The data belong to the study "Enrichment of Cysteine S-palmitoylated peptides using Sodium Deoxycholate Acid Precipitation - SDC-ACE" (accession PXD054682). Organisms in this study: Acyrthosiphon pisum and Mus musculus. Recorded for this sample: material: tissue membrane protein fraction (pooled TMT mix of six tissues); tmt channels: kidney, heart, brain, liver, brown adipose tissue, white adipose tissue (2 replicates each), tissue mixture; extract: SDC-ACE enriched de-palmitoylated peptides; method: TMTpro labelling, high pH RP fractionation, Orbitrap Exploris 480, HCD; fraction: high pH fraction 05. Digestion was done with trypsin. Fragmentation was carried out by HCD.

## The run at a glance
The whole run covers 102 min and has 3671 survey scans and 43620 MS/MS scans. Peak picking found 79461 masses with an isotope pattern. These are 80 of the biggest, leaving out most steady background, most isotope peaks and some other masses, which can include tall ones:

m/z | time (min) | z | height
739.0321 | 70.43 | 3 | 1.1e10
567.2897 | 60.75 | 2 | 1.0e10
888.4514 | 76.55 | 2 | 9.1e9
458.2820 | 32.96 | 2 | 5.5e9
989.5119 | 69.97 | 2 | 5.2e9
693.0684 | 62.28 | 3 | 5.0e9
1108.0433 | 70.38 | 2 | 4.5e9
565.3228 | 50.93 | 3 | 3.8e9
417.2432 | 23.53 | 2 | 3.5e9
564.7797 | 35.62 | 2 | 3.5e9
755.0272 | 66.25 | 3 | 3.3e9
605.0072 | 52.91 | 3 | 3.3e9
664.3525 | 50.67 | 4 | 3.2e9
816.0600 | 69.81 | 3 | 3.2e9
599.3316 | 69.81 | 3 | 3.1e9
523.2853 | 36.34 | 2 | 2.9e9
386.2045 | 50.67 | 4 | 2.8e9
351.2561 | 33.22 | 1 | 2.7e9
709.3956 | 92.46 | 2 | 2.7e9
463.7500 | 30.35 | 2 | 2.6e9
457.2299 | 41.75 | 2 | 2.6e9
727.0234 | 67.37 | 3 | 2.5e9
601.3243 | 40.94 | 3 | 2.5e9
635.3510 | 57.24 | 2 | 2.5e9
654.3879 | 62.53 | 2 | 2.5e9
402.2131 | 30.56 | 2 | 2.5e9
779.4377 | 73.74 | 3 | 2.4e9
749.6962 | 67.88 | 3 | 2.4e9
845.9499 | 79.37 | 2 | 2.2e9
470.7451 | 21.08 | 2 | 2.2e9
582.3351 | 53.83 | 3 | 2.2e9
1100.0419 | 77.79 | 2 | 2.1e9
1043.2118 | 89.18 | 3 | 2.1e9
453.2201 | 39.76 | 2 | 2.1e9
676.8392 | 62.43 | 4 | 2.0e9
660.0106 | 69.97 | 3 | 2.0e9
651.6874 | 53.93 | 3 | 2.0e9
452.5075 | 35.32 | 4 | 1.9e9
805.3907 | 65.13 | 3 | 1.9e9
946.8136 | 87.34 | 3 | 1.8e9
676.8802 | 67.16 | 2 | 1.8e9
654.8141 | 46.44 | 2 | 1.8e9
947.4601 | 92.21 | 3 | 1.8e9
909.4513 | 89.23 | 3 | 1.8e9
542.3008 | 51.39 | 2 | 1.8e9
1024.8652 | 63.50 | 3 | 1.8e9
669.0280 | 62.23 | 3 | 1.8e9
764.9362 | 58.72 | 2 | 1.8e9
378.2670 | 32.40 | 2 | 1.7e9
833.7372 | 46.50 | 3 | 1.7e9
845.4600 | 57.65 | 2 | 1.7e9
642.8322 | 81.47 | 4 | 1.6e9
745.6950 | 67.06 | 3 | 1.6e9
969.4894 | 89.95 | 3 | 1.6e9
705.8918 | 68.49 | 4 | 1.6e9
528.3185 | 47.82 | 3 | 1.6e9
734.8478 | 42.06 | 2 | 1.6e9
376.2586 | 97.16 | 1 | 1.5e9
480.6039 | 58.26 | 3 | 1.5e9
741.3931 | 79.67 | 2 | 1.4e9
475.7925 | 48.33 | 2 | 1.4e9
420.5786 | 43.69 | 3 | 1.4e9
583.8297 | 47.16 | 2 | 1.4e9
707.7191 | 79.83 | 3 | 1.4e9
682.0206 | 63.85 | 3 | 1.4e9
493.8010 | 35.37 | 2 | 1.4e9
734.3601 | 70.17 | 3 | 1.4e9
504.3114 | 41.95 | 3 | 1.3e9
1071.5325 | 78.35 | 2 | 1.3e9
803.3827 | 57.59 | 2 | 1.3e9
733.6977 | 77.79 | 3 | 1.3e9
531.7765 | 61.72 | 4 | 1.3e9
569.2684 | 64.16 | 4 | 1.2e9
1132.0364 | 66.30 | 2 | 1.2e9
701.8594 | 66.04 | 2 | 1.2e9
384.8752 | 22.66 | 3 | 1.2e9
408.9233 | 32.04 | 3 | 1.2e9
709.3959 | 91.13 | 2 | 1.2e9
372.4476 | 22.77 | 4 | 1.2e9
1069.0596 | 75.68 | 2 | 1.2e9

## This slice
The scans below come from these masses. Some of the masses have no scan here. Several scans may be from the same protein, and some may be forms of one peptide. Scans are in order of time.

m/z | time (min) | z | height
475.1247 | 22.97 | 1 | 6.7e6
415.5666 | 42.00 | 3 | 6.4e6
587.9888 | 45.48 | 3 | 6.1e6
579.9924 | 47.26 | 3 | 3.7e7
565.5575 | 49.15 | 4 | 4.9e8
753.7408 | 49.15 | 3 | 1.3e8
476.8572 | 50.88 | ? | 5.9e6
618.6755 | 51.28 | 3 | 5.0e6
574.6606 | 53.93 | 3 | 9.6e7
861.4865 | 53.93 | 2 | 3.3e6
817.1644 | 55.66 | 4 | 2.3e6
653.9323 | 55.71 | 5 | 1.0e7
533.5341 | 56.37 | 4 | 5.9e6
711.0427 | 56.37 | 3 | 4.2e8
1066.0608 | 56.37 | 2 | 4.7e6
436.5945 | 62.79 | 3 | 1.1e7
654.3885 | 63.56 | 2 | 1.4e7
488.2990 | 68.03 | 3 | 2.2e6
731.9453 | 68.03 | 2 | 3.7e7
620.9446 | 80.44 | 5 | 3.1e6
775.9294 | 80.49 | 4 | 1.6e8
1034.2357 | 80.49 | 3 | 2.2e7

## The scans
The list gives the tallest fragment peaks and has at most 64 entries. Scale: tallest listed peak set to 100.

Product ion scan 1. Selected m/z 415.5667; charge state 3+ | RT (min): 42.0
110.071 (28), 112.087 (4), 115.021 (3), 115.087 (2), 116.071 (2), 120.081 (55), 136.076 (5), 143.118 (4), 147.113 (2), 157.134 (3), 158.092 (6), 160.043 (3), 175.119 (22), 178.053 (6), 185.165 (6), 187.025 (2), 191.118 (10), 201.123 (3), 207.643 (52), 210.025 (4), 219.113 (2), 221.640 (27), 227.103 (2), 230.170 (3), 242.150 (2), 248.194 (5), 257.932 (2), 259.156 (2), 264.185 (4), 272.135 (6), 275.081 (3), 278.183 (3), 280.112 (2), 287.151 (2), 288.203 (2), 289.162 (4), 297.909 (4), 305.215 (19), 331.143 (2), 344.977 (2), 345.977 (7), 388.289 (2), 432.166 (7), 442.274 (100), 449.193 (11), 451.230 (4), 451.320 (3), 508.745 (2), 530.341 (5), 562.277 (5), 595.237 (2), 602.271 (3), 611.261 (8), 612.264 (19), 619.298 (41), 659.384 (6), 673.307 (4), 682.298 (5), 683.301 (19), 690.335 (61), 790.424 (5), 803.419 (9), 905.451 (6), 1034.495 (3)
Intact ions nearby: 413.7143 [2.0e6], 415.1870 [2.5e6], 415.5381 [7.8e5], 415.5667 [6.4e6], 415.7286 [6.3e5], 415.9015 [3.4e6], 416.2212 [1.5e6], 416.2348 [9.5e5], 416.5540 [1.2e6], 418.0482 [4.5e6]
What each peak is:
y1	175.119
y2	289.162
y3	449.193
y4	562.277
y5	619.298
y6	690.335
y7	803.419
b1	442.274
b1(2+)	221.640
b2(2+)	278.183
y1-NH3	158.092
y2-NH3	272.135
y3-NH3	432.166
y5-NH3	602.271
y6-NH3	673.307
int IAG	242.150
int C(cam)N	275.081
int GLC(cam)	331.143
imm. H	110.071
imm. R-NH3	112.087
tag ion	305.215
Leading candidate: (tmtpro)-HIAGLC(cam)NR
Match probability: 0.99
Other contenders: none found
From: Sodium/potassium-transporting ATPase subunit alpha-3 (Atp1a3, Q6PIC6)

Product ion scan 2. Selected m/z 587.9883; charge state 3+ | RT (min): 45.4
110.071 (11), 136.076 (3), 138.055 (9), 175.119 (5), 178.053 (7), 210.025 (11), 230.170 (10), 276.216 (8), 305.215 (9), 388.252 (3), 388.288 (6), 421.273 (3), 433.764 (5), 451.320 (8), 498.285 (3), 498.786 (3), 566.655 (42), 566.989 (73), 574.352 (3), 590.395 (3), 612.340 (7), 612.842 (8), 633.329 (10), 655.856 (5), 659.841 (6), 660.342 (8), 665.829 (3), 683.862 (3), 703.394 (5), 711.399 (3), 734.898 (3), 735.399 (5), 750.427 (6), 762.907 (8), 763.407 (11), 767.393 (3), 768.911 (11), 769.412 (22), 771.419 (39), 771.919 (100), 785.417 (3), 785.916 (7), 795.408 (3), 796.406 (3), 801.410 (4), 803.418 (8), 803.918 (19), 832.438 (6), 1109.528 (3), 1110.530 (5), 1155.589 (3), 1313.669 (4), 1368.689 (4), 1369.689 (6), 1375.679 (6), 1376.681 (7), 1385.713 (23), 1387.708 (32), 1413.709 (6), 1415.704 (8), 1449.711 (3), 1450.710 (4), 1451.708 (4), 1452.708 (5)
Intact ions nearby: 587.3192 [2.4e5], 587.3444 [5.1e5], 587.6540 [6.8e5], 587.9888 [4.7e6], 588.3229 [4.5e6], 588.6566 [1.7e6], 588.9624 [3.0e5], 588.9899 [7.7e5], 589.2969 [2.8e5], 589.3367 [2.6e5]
What each peak is:
y1	451.320
y4(2+)	433.764
y5(2+)	498.285
y7(2+)	612.340
y8(2+)	655.856
b4	767.393
y2-NH3	590.395
y3-NH3	750.427
b3-CH4SO	574.352
b4-CH4SO	703.394
b5-CH4SO	832.438
p-CH4SO(3+)	566.655
tag ion	305.215
y5(2+)+i	498.786
p-CH4SO(3+)+i	566.989
y7(2+)+i	612.842
Leading candidate: (tmtpro)-M(ox)SVEEVC(cam)RK(tmtpro)
Match probability: 0.90
Other contenders: none found
From: Sodium/potassium-transporting ATPase subunit alpha-3 (Atp1a3, Q6PIC6)

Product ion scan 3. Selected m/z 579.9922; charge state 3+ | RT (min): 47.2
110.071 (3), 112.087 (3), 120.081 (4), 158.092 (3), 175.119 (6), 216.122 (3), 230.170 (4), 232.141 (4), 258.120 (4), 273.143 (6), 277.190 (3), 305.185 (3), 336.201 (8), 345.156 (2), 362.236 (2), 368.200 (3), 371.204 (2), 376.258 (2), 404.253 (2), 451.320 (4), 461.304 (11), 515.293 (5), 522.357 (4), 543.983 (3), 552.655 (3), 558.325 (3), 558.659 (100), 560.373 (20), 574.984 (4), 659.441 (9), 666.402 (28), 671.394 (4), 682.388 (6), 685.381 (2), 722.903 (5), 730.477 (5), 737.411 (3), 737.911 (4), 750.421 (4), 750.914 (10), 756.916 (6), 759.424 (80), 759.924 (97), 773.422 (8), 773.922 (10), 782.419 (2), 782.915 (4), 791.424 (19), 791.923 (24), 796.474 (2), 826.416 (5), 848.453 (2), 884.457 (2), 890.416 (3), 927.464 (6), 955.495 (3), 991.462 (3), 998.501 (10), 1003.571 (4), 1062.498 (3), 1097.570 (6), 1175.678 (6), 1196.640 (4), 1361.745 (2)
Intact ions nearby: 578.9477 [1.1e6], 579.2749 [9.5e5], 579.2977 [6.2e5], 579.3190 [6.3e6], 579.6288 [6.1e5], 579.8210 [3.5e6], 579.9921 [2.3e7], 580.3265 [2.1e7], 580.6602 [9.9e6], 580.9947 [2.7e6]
What each peak is:
y1	175.119
y2	232.141
y6(2+)	368.200
b1	362.236
b2	461.304
b3	560.373
b4	659.441
b5	730.477
b8	1003.571
y1-NH3	158.092
y5-CH4SO	515.293
y6-CH4SO(2+)	336.201
y8-NH3	890.416
y9-NH3	991.462
y10-NH3	1062.498
b11-H2O(2+)	671.394
b13-H2O(2+)	773.422
b13-NH3(2+)	773.922
p-CH4SO(3+)	558.659
imm. R-NH3	112.087
Leading candidate: (tmtpro)-GVVVATGDRTVM(ox)GR
Match probability: 0.99
Other contenders: none found
From: Sodium/potassium-transporting ATPase subunit alpha-3 (Atp1a3, Q6PIC6)

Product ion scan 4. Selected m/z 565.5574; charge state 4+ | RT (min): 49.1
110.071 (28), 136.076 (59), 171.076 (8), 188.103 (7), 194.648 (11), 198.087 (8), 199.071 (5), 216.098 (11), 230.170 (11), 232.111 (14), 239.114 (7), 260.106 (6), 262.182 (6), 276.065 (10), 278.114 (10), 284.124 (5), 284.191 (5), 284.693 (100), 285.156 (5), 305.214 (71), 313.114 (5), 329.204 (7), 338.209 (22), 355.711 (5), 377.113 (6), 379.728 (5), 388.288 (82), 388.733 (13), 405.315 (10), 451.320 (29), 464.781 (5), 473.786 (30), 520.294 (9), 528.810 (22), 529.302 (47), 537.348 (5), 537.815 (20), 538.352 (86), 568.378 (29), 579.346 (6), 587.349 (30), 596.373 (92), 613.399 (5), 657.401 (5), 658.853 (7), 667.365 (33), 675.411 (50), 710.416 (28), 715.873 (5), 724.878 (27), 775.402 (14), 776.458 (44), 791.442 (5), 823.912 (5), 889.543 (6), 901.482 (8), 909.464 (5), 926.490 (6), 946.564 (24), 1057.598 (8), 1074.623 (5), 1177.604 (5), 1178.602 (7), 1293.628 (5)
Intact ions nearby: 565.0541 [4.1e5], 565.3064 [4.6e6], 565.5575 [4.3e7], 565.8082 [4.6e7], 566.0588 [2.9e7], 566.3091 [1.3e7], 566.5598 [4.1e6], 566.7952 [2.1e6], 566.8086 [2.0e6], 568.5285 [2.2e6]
What each peak is:
y1	451.320
y2	538.352
y3	675.411
y3(2+)	338.209
y4	776.458
y4(2+)	388.733
y5	889.543
y6	946.564
y6(2+)	473.786
y7	1074.623
y7(2+)	537.815
y8(2+)	587.349
y9(2+)	667.365
y10(2+)	724.878
y11(2+)	775.402
b2	596.373
b3	710.416
b3(2+)	355.711
b5	926.490
y3-H2O	657.401
y3-H2O(2+)	329.204
y4-H2O(2+)	379.728
y6-H2O(2+)	464.781
y7-NH3	1057.598
y7-H2O(2+)	528.810
y7-NH3(2+)	529.302
y9-NH3(2+)	658.853
y10-H2O(2+)	715.873
y12-NH3(2+)	823.912
b2-NH3	579.346
b5-NH3	909.464
a1	405.315
a2	568.378
int NT-CO	188.103
int NT-H2O	198.087
int NT	216.098
int C(cam)V-CO	232.111
int TH	239.114
int C(cam)V	260.106
int DC(cam)	276.065
int YN	278.114
int VQG	285.156
int TDC(cam)	377.113
imm. H	110.071
imm. Y	136.076
tag ion	305.214
Leading candidate: K(tmtpro)YNTDC(cam)VQGLTHSK(tmtpro)
Match probability: 0.95
Other contenders: none found
From: Sodium/potassium-transporting ATPase subunit alpha-3 (Atp1a3, Q6PIC6)

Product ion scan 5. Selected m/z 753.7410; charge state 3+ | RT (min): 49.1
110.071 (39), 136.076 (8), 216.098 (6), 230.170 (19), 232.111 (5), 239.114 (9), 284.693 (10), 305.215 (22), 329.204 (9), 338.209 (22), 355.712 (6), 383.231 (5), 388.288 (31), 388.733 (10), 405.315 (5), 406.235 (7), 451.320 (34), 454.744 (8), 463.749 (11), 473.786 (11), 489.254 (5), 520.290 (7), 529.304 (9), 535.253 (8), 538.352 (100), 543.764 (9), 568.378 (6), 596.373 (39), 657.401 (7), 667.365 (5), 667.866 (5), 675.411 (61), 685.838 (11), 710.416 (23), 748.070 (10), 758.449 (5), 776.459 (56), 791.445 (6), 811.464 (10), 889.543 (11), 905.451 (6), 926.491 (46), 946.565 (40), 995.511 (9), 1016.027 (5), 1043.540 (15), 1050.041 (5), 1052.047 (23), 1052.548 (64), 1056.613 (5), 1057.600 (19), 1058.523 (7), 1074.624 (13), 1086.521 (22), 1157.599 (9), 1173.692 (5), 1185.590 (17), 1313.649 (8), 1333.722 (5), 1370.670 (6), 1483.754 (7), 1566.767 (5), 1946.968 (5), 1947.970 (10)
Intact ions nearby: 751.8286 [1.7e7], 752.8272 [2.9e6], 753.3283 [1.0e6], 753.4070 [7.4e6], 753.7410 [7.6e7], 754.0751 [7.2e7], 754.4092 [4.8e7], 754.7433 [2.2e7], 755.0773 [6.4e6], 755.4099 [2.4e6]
The same neutral mass as scan 4, at another charge and at about the same time. Shared peaks include scan 4's y3(2+), y4, y4(2+), y5, y6, y6(2+), y7 and y9(2+).
What each peak is:
y1	451.320
y2	538.352
y3	675.411
y3(2+)	338.209
y4	776.459
y4(2+)	388.733
y5	889.543
y6	946.565
y6(2+)	473.786
y7	1074.624
y8	1173.692
y9	1333.722
y9(2+)	667.365
b2	596.373
b3	710.416
b3(2+)	355.712
b4	811.464
b4(2+)	406.235
b5	926.491
b5(2+)	463.749
b6	1086.521
b6(2+)	543.764
b7	1185.590
b8	1313.649
b9	1370.670
b9(2+)	685.838
b10	1483.754
y3-H2O	657.401
y3-H2O(2+)	329.204
y4-H2O	758.449
y7-H2O	1056.613
y7-NH3	1057.600
y7-NH3(2+)	529.304
b5-H2O(2+)	454.744
b6-NH3(2+)	535.253
a1	405.315
a2	568.378
a6	1058.523
a7	1157.599
p-NH3(3+)	748.070
int NT	216.098
int TH	239.114
imm. H	110.071
imm. Y	136.076
tag ion	305.215
y9(2+)+i	667.866
Leading candidate: K(tmtpro)YNTDC(cam)VQGLTHSK(tmtpro)
Match probability: 0.85
Other contenders: (tmtpro)-KYNTDC(cam)VQGLTHSK(tmtpro), 0.15
The fragments leave the site open.
From: Sodium/potassium-transporting ATPase subunit alpha-3 (Atp1a3, Q6PIC6)

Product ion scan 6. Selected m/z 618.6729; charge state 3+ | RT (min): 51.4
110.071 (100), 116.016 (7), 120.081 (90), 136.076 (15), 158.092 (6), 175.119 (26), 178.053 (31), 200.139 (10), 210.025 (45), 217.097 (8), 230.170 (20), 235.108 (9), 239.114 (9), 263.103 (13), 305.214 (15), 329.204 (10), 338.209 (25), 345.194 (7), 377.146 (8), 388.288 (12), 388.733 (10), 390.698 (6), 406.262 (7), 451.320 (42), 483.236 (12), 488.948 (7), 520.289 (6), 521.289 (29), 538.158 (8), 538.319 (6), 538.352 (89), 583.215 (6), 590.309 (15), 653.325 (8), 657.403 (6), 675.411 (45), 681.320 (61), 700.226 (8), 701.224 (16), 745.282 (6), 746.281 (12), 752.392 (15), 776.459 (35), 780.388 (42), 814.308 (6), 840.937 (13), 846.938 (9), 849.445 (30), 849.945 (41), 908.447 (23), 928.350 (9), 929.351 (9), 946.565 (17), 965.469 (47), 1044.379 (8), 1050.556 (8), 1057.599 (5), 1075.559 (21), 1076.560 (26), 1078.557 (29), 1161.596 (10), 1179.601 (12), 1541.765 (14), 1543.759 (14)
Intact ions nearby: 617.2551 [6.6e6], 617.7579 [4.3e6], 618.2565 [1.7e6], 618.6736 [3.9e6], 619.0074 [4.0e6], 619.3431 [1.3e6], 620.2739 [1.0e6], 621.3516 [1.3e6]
Against scan 4, the neutral mass is about 405.20 Da lighter. Recurring here: scan 4's y1, y2, y3, y3(2+), y4, y4(2+) and y6. Shifted by that mass: that scan's b5 to 521.289 (b2 here).
What each peak is:
y1	451.320
y2	538.352
y3	675.411
y3(2+)	338.209
y4	776.459
y4(2+)	388.733
y6	946.565
b1	406.262
b2	521.289
b3	681.320
b4	780.388
b5	908.447
b6	965.469
b7	1078.557
b8	1179.601
y3-H2O	657.403
y3-H2O(2+)	329.204
y7-NH3	1057.599
b8-H2O	1161.596
a3	653.325
a4	752.392
a7	1050.556
int TH	239.114
imm. H	110.071
tag ion	305.214
Leading candidate: (tmtpro)-TDC(cam)VQGLTHSK(tmtpro)
Match probability: 0.99
Other contenders: none found
From: Sodium/potassium-transporting ATPase subunit alpha-3 (Atp1a3, Q6PIC6)

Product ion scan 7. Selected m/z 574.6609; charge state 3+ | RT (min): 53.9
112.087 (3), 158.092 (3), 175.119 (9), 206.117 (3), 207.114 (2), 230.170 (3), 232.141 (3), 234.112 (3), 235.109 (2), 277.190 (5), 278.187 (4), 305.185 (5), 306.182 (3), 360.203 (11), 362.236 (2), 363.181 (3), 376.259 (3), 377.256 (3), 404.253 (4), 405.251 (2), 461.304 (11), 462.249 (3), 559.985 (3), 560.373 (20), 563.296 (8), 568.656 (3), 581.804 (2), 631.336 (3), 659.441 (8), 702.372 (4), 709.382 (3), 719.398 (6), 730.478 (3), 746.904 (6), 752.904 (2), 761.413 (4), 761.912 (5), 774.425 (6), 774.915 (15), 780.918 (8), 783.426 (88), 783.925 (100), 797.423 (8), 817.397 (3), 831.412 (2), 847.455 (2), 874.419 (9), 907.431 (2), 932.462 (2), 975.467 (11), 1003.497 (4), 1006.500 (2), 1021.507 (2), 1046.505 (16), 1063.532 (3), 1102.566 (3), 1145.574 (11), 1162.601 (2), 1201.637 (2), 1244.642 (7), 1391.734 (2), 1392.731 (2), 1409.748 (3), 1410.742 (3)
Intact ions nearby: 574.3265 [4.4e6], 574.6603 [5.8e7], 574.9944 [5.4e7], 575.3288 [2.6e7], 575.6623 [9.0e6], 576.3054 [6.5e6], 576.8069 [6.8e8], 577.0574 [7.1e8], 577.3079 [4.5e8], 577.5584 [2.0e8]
Relative to scan 3, the neutral mass is about 15.99 Da lighter. Shared peaks include that scan's b1, b2, b3, b4, b5, y1 and y2. Moved by the same mass, divided by the ion's charge: scan 3's y6(2+) to 360.203.
What each peak is:
y1	175.119
y2	232.141
y3	363.181
y4	462.249
y5	563.296
y6	719.398
y6(2+)	360.203
y10	1063.532
y11	1162.601
y11(2+)	581.804
y12(2+)	631.336
b1	362.236
b2	461.304
b3	560.373
b4	659.441
b5	730.478
b13(2+)	774.425
y1-NH3	158.092
y6-NH3	702.372
y7-NH3	817.397
y8-NH3	874.419
y9-NH3	975.467
y10-NH3	1046.505
y11-NH3	1145.574
y12-NH3	1244.642
p-H2O(3+)	568.656
imm. R-NH3	112.087
Leading candidate: (tmtpro)-GVVVATGDRTVMGR
Match probability: 0.99
Other contenders: none found
From: Sodium/potassium-transporting ATPase subunit alpha-3 (Atp1a3, Q6PIC6)

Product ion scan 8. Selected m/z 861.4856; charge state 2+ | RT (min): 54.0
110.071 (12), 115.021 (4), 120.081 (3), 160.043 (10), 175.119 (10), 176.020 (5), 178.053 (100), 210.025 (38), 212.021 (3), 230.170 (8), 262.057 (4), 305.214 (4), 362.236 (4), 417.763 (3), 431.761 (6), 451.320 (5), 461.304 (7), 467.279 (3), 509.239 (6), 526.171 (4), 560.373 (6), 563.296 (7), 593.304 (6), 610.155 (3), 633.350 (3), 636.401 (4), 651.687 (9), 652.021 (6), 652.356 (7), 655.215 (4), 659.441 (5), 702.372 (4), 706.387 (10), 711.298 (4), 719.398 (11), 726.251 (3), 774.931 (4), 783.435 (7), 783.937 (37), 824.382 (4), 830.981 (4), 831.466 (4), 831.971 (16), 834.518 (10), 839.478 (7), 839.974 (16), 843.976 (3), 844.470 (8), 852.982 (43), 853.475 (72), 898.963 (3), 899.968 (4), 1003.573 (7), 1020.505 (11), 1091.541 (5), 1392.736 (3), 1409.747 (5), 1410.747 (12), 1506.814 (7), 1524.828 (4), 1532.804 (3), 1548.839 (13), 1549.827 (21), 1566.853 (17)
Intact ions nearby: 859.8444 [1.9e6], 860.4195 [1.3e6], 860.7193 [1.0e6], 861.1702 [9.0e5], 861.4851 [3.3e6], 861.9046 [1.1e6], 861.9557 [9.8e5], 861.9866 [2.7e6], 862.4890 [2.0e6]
Same neutral mass as scan 7, at another charge and at about the same time. Shared peaks include that scan's b1, b2, b3, b4, y1, y5 and y6.
What each peak is:
y1	175.119
y5	563.296
y6	719.398
b1	362.236
b2	461.304
b3	560.373
b4	659.441
b8	1003.573
y6-NH3	702.372
tag ion	305.214
Leading candidate: (tmtpro)-GVVVATGDRTVMGR
Match probability: 0.99
Other contenders: none found
From: Sodium/potassium-transporting ATPase subunit alpha-3 (Atp1a3, Q6PIC6)

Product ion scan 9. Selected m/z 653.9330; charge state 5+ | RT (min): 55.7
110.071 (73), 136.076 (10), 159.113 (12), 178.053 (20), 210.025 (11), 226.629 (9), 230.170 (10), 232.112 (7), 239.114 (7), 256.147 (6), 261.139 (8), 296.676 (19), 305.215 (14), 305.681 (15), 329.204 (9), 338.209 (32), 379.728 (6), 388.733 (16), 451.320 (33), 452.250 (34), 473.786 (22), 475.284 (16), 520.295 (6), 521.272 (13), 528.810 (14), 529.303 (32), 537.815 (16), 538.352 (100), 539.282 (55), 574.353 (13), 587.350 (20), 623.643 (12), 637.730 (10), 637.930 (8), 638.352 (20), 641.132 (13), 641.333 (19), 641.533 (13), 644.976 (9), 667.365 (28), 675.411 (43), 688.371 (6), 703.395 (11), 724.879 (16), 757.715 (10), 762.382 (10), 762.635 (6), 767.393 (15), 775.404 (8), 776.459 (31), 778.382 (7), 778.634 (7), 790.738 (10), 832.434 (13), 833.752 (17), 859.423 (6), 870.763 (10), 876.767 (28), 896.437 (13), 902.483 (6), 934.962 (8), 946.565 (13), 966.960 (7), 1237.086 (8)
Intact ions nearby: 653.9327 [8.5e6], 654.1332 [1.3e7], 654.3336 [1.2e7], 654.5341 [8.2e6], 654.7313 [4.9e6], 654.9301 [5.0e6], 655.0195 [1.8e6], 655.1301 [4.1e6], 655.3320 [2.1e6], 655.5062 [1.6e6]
Compared with scan 5, this peptide measures about 1006.43 Da heavier. Shared peaks include scan 5's y2, y3, y3(2+), y4, y4(2+), y6, y6(2+) and y9(2+). Shifted by that mass, divided by the ion's charge: scan 5's b5(2+) to 966.960 (b13(2+) here).
What each peak is:
y1	451.320
y2	538.352
y3	675.411
y3(2+)	338.209
y4	776.459
y4(2+)	388.733
y6	946.565
y6(2+)	473.786
y7(2+)	537.815
y8(2+)	587.350
y9(2+)	667.365
y10(2+)	724.879
y11(2+)	775.404
b13(2+)	966.960
b13(3+)	644.976
y3-H2O(2+)	329.204
y4-H2O(2+)	379.728
y7-H2O(2+)	528.810
y7-NH3(2+)	529.303
b18-NH3(2+)	1237.086
p-CH4SO(5+)	641.132
int TH	239.114
imm. H	110.071
imm. Y	136.076
tag ion	305.215
p-CH4SO(5+)+i	641.333
p-CH4SO(5+)+2i	641.533
Leading candidate: M(ox)SVEEVC(cam)RK(tmtpro)YNTDC(cam)VQGLTHSK(tmtpro)
Match probability: 0.99
Other contenders: none found
From: Sodium/potassium-transporting ATPase subunit alpha-3 (Atp1a3, Q6PIC6)

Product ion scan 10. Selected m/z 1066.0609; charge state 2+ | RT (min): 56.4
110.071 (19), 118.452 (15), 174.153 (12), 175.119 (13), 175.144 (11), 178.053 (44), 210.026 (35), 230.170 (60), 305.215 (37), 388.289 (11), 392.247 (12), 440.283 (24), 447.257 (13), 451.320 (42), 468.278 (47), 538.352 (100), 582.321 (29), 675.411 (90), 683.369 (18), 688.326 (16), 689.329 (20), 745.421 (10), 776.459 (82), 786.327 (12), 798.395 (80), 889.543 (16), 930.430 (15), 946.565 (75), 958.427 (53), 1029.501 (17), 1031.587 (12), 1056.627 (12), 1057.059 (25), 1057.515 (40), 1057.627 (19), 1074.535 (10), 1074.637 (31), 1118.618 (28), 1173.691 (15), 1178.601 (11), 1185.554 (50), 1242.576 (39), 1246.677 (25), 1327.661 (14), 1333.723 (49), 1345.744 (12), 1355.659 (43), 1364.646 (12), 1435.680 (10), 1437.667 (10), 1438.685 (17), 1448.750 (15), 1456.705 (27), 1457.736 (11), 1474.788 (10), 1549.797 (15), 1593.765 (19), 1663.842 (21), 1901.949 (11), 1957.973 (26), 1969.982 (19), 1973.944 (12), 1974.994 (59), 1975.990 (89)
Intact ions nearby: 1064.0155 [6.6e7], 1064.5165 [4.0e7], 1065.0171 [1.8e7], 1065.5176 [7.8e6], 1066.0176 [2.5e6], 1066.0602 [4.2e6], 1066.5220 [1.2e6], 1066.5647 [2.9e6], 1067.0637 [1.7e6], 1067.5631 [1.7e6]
Relative to scan 4, this peptide measures about 128.09 Da lighter. Shared peaks include that scan's y1, y2, y3, y4, y5 and y6. Shifted by that mass: that scan's b2 to 468.278 (b1 here), b3 to 582.321 (b2 here), b5 to 798.395 (b4 here).
What each peak is:
y1	451.320
y2	538.352
y3	675.411
y4	776.459
y5	889.543
y6	946.565
y8	1173.691
y9	1333.723
y10	1448.750
y11	1549.797
y12	1663.842
b1	468.278
b2	582.321
b3	683.369
b4	798.395
b5	958.427
b7	1185.554
b8	1242.576
b9	1355.659
b10	1456.705
b11	1593.765
b10-H2O	1438.685
a1	440.283
a5	930.430
a9	1327.661
p-H2O(2+)	1057.059
imm. H	110.071
tag ion	305.215
Leading candidate: (tmtpro)-YNTDC(cam)VQGLTHSK(tmtpro)
Match probability: 0.99
Other contenders: none found
From: Sodium/potassium-transporting ATPase subunit alpha-3 (Atp1a3, Q6PIC6)

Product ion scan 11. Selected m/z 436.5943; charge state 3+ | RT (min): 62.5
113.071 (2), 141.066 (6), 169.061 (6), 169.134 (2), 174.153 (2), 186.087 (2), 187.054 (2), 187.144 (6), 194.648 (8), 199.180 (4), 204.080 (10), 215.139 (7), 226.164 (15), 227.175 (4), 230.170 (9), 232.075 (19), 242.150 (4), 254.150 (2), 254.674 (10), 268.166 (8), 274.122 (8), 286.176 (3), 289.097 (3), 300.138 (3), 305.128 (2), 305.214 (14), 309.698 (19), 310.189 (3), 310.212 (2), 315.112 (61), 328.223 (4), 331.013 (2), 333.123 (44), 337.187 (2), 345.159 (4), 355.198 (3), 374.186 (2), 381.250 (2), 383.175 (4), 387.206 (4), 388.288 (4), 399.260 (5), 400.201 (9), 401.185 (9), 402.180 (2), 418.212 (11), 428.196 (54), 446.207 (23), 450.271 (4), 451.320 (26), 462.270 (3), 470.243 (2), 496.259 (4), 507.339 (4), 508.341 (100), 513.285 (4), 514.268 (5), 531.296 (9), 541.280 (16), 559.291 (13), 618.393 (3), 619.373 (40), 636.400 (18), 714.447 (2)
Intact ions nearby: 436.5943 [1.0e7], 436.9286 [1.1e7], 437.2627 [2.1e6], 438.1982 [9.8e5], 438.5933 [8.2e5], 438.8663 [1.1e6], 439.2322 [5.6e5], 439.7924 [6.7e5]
What each peak is:
y1	451.320
y1(2+)	226.164
y2	508.341
y2(2+)	254.674
y3	636.400
b2	232.075
b3	333.123
b4	446.207
b5	559.291
y3-H2O	618.393
y3-NH3	619.373
y3-NH3(2+)	310.189
b3-H2O	315.112
b4-H2O	428.196
b5-H2O	541.280
a2	204.080
a3	305.128
a4	418.212
a5	531.296
int QG	186.087
int TI-CO	187.144
int IL-CO	199.180
int TI	215.139
int IL	227.175
int LQ	242.150
int ATI-H2O	268.166
int ATI	286.176
int TIL-H2O	310.212
int TIL	328.223
int ATIL	399.260
tag ion	305.214
Leading candidate: C(cam)ATILLQGK(tmtpro)
Match probability: 0.99
Other contenders: none found
From: Sodium/potassium-transporting ATPase subunit alpha-3 (Atp1a3, Q6PIC6)

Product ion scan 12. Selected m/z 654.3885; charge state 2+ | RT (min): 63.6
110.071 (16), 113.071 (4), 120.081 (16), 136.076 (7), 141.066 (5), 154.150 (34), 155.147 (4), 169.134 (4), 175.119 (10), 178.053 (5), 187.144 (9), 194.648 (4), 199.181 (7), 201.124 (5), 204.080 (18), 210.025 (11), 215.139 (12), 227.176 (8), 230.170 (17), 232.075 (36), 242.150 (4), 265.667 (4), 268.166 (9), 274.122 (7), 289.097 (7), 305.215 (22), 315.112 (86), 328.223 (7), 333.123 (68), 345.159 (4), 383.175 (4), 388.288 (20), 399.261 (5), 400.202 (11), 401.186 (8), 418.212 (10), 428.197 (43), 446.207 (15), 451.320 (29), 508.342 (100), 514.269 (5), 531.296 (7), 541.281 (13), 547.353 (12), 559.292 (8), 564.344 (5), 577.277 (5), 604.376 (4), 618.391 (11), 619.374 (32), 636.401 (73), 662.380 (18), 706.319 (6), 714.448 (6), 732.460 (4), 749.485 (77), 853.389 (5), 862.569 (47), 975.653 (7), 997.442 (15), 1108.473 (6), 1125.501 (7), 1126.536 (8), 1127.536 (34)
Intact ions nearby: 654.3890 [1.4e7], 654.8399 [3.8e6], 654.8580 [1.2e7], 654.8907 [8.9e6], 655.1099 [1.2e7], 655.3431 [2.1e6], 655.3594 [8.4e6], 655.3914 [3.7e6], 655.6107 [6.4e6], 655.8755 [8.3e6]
Same neutral mass as scan 11, at another charge. The peaks in common include scan 11's b2, b3, b4, b5, y1, y2 and y3.
What each peak is:
y1	451.320
y2	508.342
y3	636.401
y4	749.485
y5	862.569
y6	975.653
b2	232.075
b3	333.123
b4	446.207
b5	559.292
y3-H2O	618.391
y3-NH3	619.374
y4-NH3	732.460
b3-H2O	315.112
b4-H2O	428.197
b5-H2O	541.281
a2	204.080
a4	418.212
a5	531.296
int TI-CO	187.144
int IL-CO	199.181
int TI	215.139
int IL	227.176
int LQ	242.150
int TIL	328.223
int ATIL	399.261
tag ion	305.215
Leading candidate: C(cam)ATILLQGK(tmtpro)
Match probability: 0.99
Other contenders: none found
From: Sodium/potassium-transporting ATPase subunit alpha-3 (Atp1a3, Q6PIC6)

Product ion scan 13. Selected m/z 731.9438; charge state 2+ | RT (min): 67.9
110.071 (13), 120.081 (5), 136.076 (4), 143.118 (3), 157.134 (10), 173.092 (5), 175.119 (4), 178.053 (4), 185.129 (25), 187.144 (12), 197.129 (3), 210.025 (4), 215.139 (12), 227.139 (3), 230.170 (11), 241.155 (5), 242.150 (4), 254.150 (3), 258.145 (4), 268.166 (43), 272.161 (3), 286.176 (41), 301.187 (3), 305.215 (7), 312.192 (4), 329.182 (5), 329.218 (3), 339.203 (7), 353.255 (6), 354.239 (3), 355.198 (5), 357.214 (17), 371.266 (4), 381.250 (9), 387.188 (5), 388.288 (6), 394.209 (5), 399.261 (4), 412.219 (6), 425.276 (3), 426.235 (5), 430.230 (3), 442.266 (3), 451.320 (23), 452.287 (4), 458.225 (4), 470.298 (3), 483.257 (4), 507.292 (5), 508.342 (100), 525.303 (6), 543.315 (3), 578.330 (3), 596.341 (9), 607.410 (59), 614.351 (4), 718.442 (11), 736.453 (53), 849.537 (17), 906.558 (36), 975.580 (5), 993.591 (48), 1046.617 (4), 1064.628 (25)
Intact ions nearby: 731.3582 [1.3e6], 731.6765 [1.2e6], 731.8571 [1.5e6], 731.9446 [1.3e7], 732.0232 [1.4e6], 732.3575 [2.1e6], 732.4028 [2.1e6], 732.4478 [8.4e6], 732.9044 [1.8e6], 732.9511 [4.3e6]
What each peak is:
y1	451.320
y2	508.342
y3	607.410
y4	736.453
y5	849.537
y6	906.558
y7	993.591
y8	1064.628
b2	185.129
b3	286.176
b4	399.261
b5	470.298
b7	614.351
y4-H2O	718.442
y7-H2O	975.580
y8-H2O	1046.617
b3-H2O	268.166
b4-H2O	381.250
b5-H2O	452.287
b7-H2O	596.341
a2	157.134
a4	371.266
int AT	173.092
int TL-CO	187.144
int TL-H2O	197.129
int TL	215.139
int LAS-H2O	254.150
int SGL	258.145
int LAS	272.161
int LASG	329.182
int ATLA	357.214
int SGLE	387.188
tag ion	305.215
Leading candidate: IATLASGLEVGK(tmtpro)
Match probability: 0.99
Other contenders: none found
From: Sodium/potassium-transporting ATPase subunit alpha-3 (Atp1a3, Q6PIC6)

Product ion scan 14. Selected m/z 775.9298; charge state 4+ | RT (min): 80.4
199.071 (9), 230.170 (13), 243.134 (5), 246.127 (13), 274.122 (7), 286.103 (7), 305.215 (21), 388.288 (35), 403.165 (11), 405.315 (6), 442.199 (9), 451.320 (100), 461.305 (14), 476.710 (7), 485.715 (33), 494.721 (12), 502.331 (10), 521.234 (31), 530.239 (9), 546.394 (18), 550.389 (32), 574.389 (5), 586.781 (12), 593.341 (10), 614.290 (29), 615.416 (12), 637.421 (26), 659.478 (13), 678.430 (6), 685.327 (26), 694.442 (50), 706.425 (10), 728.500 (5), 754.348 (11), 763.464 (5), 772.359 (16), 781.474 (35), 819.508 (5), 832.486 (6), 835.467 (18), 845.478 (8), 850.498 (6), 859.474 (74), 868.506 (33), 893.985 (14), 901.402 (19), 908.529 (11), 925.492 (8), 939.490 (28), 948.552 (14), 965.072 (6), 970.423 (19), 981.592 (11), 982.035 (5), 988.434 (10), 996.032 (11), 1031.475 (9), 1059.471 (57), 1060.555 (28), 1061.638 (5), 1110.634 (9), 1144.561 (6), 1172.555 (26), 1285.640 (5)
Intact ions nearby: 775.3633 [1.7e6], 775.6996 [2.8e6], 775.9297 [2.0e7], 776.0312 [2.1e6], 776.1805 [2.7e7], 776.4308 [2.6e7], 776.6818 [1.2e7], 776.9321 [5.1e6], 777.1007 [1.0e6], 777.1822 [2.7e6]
What each peak is:
y1	451.320
y2	550.389
y3	637.421
y4	694.442
y5	781.474
y6	868.506
y7	981.592
y8	1110.634
y11(2+)	908.529
y12(2+)	965.072
b6	614.290
b7	685.327
b8	772.359
b9	901.402
b10	988.434
b10(2+)	494.721
b11	1059.471
b11(2+)	530.239
b12	1172.555
b12(2+)	586.781
b13	1285.640
b14(2+)	859.474
b15(2+)	939.490
b16(2+)	996.032
b17(2+)	1060.555
y5-H2O	763.464
y6-H2O	850.498
b8-H2O	754.348
b9-H2O(2+)	442.199
b10-H2O	970.423
b10-H2O(2+)	485.715
b11-H2O(2+)	521.234
a11	1031.475
a12	1144.561
int IE	243.134
int C(cam)I-CO	246.127
int C(cam)I	274.122
int C(cam)IE	403.165
int LK(tmtpro)	546.394
int K(tmtpro)C(cam)	593.341
int LLK(tmtpro)	659.478
int LK(tmtpro)C(cam)	706.425
int LLK(tmtpro)C(cam)	819.508
int K(tmtpro)C(cam)IE	835.467
tag ion	305.215
Leading candidate: RDVAGDASESALLK(tmtpro)C(cam)IELSSGSVK(tmtpro)
Match probability: 0.99
Other contenders: none found
From: Sodium/potassium-transporting ATPase subunit alpha-3 (Atp1a3, Q6PIC6)

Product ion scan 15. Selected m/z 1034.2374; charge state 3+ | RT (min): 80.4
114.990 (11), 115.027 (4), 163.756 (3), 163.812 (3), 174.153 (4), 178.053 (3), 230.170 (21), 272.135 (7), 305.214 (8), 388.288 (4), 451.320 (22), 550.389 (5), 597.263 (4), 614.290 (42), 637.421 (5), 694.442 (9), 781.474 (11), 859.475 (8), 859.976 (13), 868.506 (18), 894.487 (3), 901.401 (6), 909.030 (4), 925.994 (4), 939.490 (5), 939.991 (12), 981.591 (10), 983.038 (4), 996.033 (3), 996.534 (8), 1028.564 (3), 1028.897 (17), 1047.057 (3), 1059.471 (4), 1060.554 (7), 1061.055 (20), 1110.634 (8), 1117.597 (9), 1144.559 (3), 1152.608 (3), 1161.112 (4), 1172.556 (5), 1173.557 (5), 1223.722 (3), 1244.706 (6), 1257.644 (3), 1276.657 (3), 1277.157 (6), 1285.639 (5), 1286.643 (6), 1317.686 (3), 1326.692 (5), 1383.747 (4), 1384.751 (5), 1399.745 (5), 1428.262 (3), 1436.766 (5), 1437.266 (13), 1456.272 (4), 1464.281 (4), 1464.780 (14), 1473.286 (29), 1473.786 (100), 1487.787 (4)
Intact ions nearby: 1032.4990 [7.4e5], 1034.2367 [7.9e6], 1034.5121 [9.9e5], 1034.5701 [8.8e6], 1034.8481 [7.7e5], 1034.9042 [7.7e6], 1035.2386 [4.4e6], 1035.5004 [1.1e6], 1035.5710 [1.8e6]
The same neutral mass as scan 14, in a different charge state and at about the same time. The peaks in common include scan 14's y1, y2, y3, y4, y5, y6, y7 and y8.
What each peak is:
y1	451.320
y2	550.389
y3	637.421
y4	694.442
y5	781.474
y6	868.506
y7	981.591
y8	1110.634
y9	1223.722
y10	1383.747
b2	272.135
b6	614.290
b9	901.401
b11	1059.471
b12	1172.556
b13	1285.639
b14(2+)	859.475
b15(2+)	939.490
b16(2+)	996.033
b17(2+)	1060.554
y23-NH3(2+)	1464.281
b6-NH3	597.263
a12	1144.559
a13	1257.644
p-NH3(3+)	1028.564
tag ion	305.214
b14(2+)+i	859.976
b12+i	1173.557
b13+i	1286.643
y10+i	1384.751
Leading candidate: RDVAGDASESALLK(tmtpro)C(cam)IELSSGSVK(tmtpro)
Match probability: 0.99
Other contenders: none found
From: Sodium/potassium-transporting ATPase subunit alpha-3 (Atp1a3, Q6PIC6)

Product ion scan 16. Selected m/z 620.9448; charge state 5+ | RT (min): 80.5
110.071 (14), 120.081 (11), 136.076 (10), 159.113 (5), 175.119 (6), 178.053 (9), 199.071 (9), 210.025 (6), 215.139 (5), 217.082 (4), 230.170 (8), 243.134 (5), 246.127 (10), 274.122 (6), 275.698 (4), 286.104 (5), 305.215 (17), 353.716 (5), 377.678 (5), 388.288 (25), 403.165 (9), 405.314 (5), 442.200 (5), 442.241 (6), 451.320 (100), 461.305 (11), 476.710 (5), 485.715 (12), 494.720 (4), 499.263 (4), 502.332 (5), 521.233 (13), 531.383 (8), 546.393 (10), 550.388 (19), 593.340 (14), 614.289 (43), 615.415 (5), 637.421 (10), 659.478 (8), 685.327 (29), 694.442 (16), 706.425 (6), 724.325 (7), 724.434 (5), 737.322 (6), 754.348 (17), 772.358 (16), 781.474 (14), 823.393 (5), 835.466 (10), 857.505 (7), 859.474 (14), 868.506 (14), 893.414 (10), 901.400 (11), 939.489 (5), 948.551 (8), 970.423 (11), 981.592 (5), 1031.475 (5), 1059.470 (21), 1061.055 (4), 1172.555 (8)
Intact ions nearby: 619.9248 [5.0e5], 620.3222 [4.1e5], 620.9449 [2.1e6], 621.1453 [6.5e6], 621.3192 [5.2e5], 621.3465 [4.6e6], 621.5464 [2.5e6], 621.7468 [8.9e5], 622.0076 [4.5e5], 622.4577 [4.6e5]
The same neutral mass as scan 14, at another charge and at about the same time. Recurring here: that scan's b15(2+), y1, y2, y3, y4, y5, y6 and y7.
What each peak is:
y1	451.320
y2	550.388
y2(2+)	275.698
y3	637.421
y4	694.442
y5	781.474
y6	868.506
y7	981.592
b4	442.241
b5	499.263
b6	614.289
b7	685.327
b8	772.358
b9	901.400
b10(2+)	494.720
b11	1059.470
b12	1172.555
b14(2+)	859.474
b15(2+)	939.489
b8-H2O	754.348
b8-H2O(2+)	377.678
b9-H2O(2+)	442.200
b10-H2O	970.423
b10-H2O(2+)	485.715
b11-H2O(2+)	521.233
a11	1031.475
int SE-H2O	199.071
int IE-CO	215.139
int SE	217.082
int IE	243.134
int C(cam)I-CO	246.127
int C(cam)I	274.122
int C(cam)IE	403.165
int LK(tmtpro)	546.393
int K(tmtpro)C(cam)	593.340
int LLK(tmtpro)	659.478
int LK(tmtpro)C(cam)	706.425
int K(tmtpro)C(cam)IE	835.466
tag ion	305.215
Leading candidate: RDVAGDASESALLK(tmtpro)C(cam)IELSSGSVK(tmtpro)
Match probability: 0.99
Other contenders: none found
From: Sodium/potassium-transporting ATPase subunit alpha-3 (Atp1a3, Q6PIC6)

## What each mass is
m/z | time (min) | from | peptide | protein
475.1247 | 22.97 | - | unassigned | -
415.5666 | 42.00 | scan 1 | (tmtpro)-HIAGLC(cam)NR | Atp1a3
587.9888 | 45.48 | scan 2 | (tmtpro)-M(ox)SVEEVC(cam)RK(tmtpro) | Atp1a3
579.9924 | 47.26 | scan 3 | (tmtpro)-GVVVATGDRTVM(ox)GR | Atp1a3
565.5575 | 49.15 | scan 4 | K(tmtpro)YNTDC(cam)VQGLTHSK(tmtpro) | Atp1a3
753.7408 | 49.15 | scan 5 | K(tmtpro)YNTDC(cam)VQGLTHSK(tmtpro) (site uncertain) | Atp1a3
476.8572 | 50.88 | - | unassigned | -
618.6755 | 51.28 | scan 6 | (tmtpro)-TDC(cam)VQGLTHSK(tmtpro) | Atp1a3
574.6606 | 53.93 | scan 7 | (tmtpro)-GVVVATGDRTVMGR | Atp1a3
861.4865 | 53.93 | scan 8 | (tmtpro)-GVVVATGDRTVMGR | Atp1a3
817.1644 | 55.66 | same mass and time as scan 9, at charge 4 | M(ox)SVEEVC(cam)RK(tmtpro)YNTDC(cam)VQGLTHSK(tmtpro) | Atp1a3
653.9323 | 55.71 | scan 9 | M(ox)SVEEVC(cam)RK(tmtpro)YNTDC(cam)VQGLTHSK(tmtpro) | Atp1a3
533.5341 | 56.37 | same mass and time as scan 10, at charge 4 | (tmtpro)-YNTDC(cam)VQGLTHSK(tmtpro) | Atp1a3
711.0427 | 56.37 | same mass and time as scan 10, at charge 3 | (tmtpro)-YNTDC(cam)VQGLTHSK(tmtpro) | Atp1a3
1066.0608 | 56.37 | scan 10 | (tmtpro)-YNTDC(cam)VQGLTHSK(tmtpro) | Atp1a3
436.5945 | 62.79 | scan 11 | C(cam)ATILLQGK(tmtpro) | Atp1a3
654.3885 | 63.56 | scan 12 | C(cam)ATILLQGK(tmtpro) | Atp1a3
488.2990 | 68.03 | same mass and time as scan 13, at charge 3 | IATLASGLEVGK(tmtpro) | Atp1a3
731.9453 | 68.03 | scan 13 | IATLASGLEVGK(tmtpro) | Atp1a3
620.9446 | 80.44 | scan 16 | RDVAGDASESALLK(tmtpro)C(cam)IELSSGSVK(tmtpro) | Atp1a3
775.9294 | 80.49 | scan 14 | RDVAGDASESALLK(tmtpro)C(cam)IELSSGSVK(tmtpro) | Atp1a3
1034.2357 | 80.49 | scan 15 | RDVAGDASESALLK(tmtpro)C(cam)IELSSGSVK(tmtpro) | Atp1a3

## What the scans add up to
- Scans 1, 2, 3, 4, 5, 6, 7, 8, 9, 10, 11, 12, 13, 14, 15 and 16: 10 peptides of Sodium/potassium-transporting ATPase subunit alpha-3 (Atp1a3, Q6PIC6). These scans cover residues 36-57, 246-271, 413-420, 435-458 and 508-516 of its 1013 residues.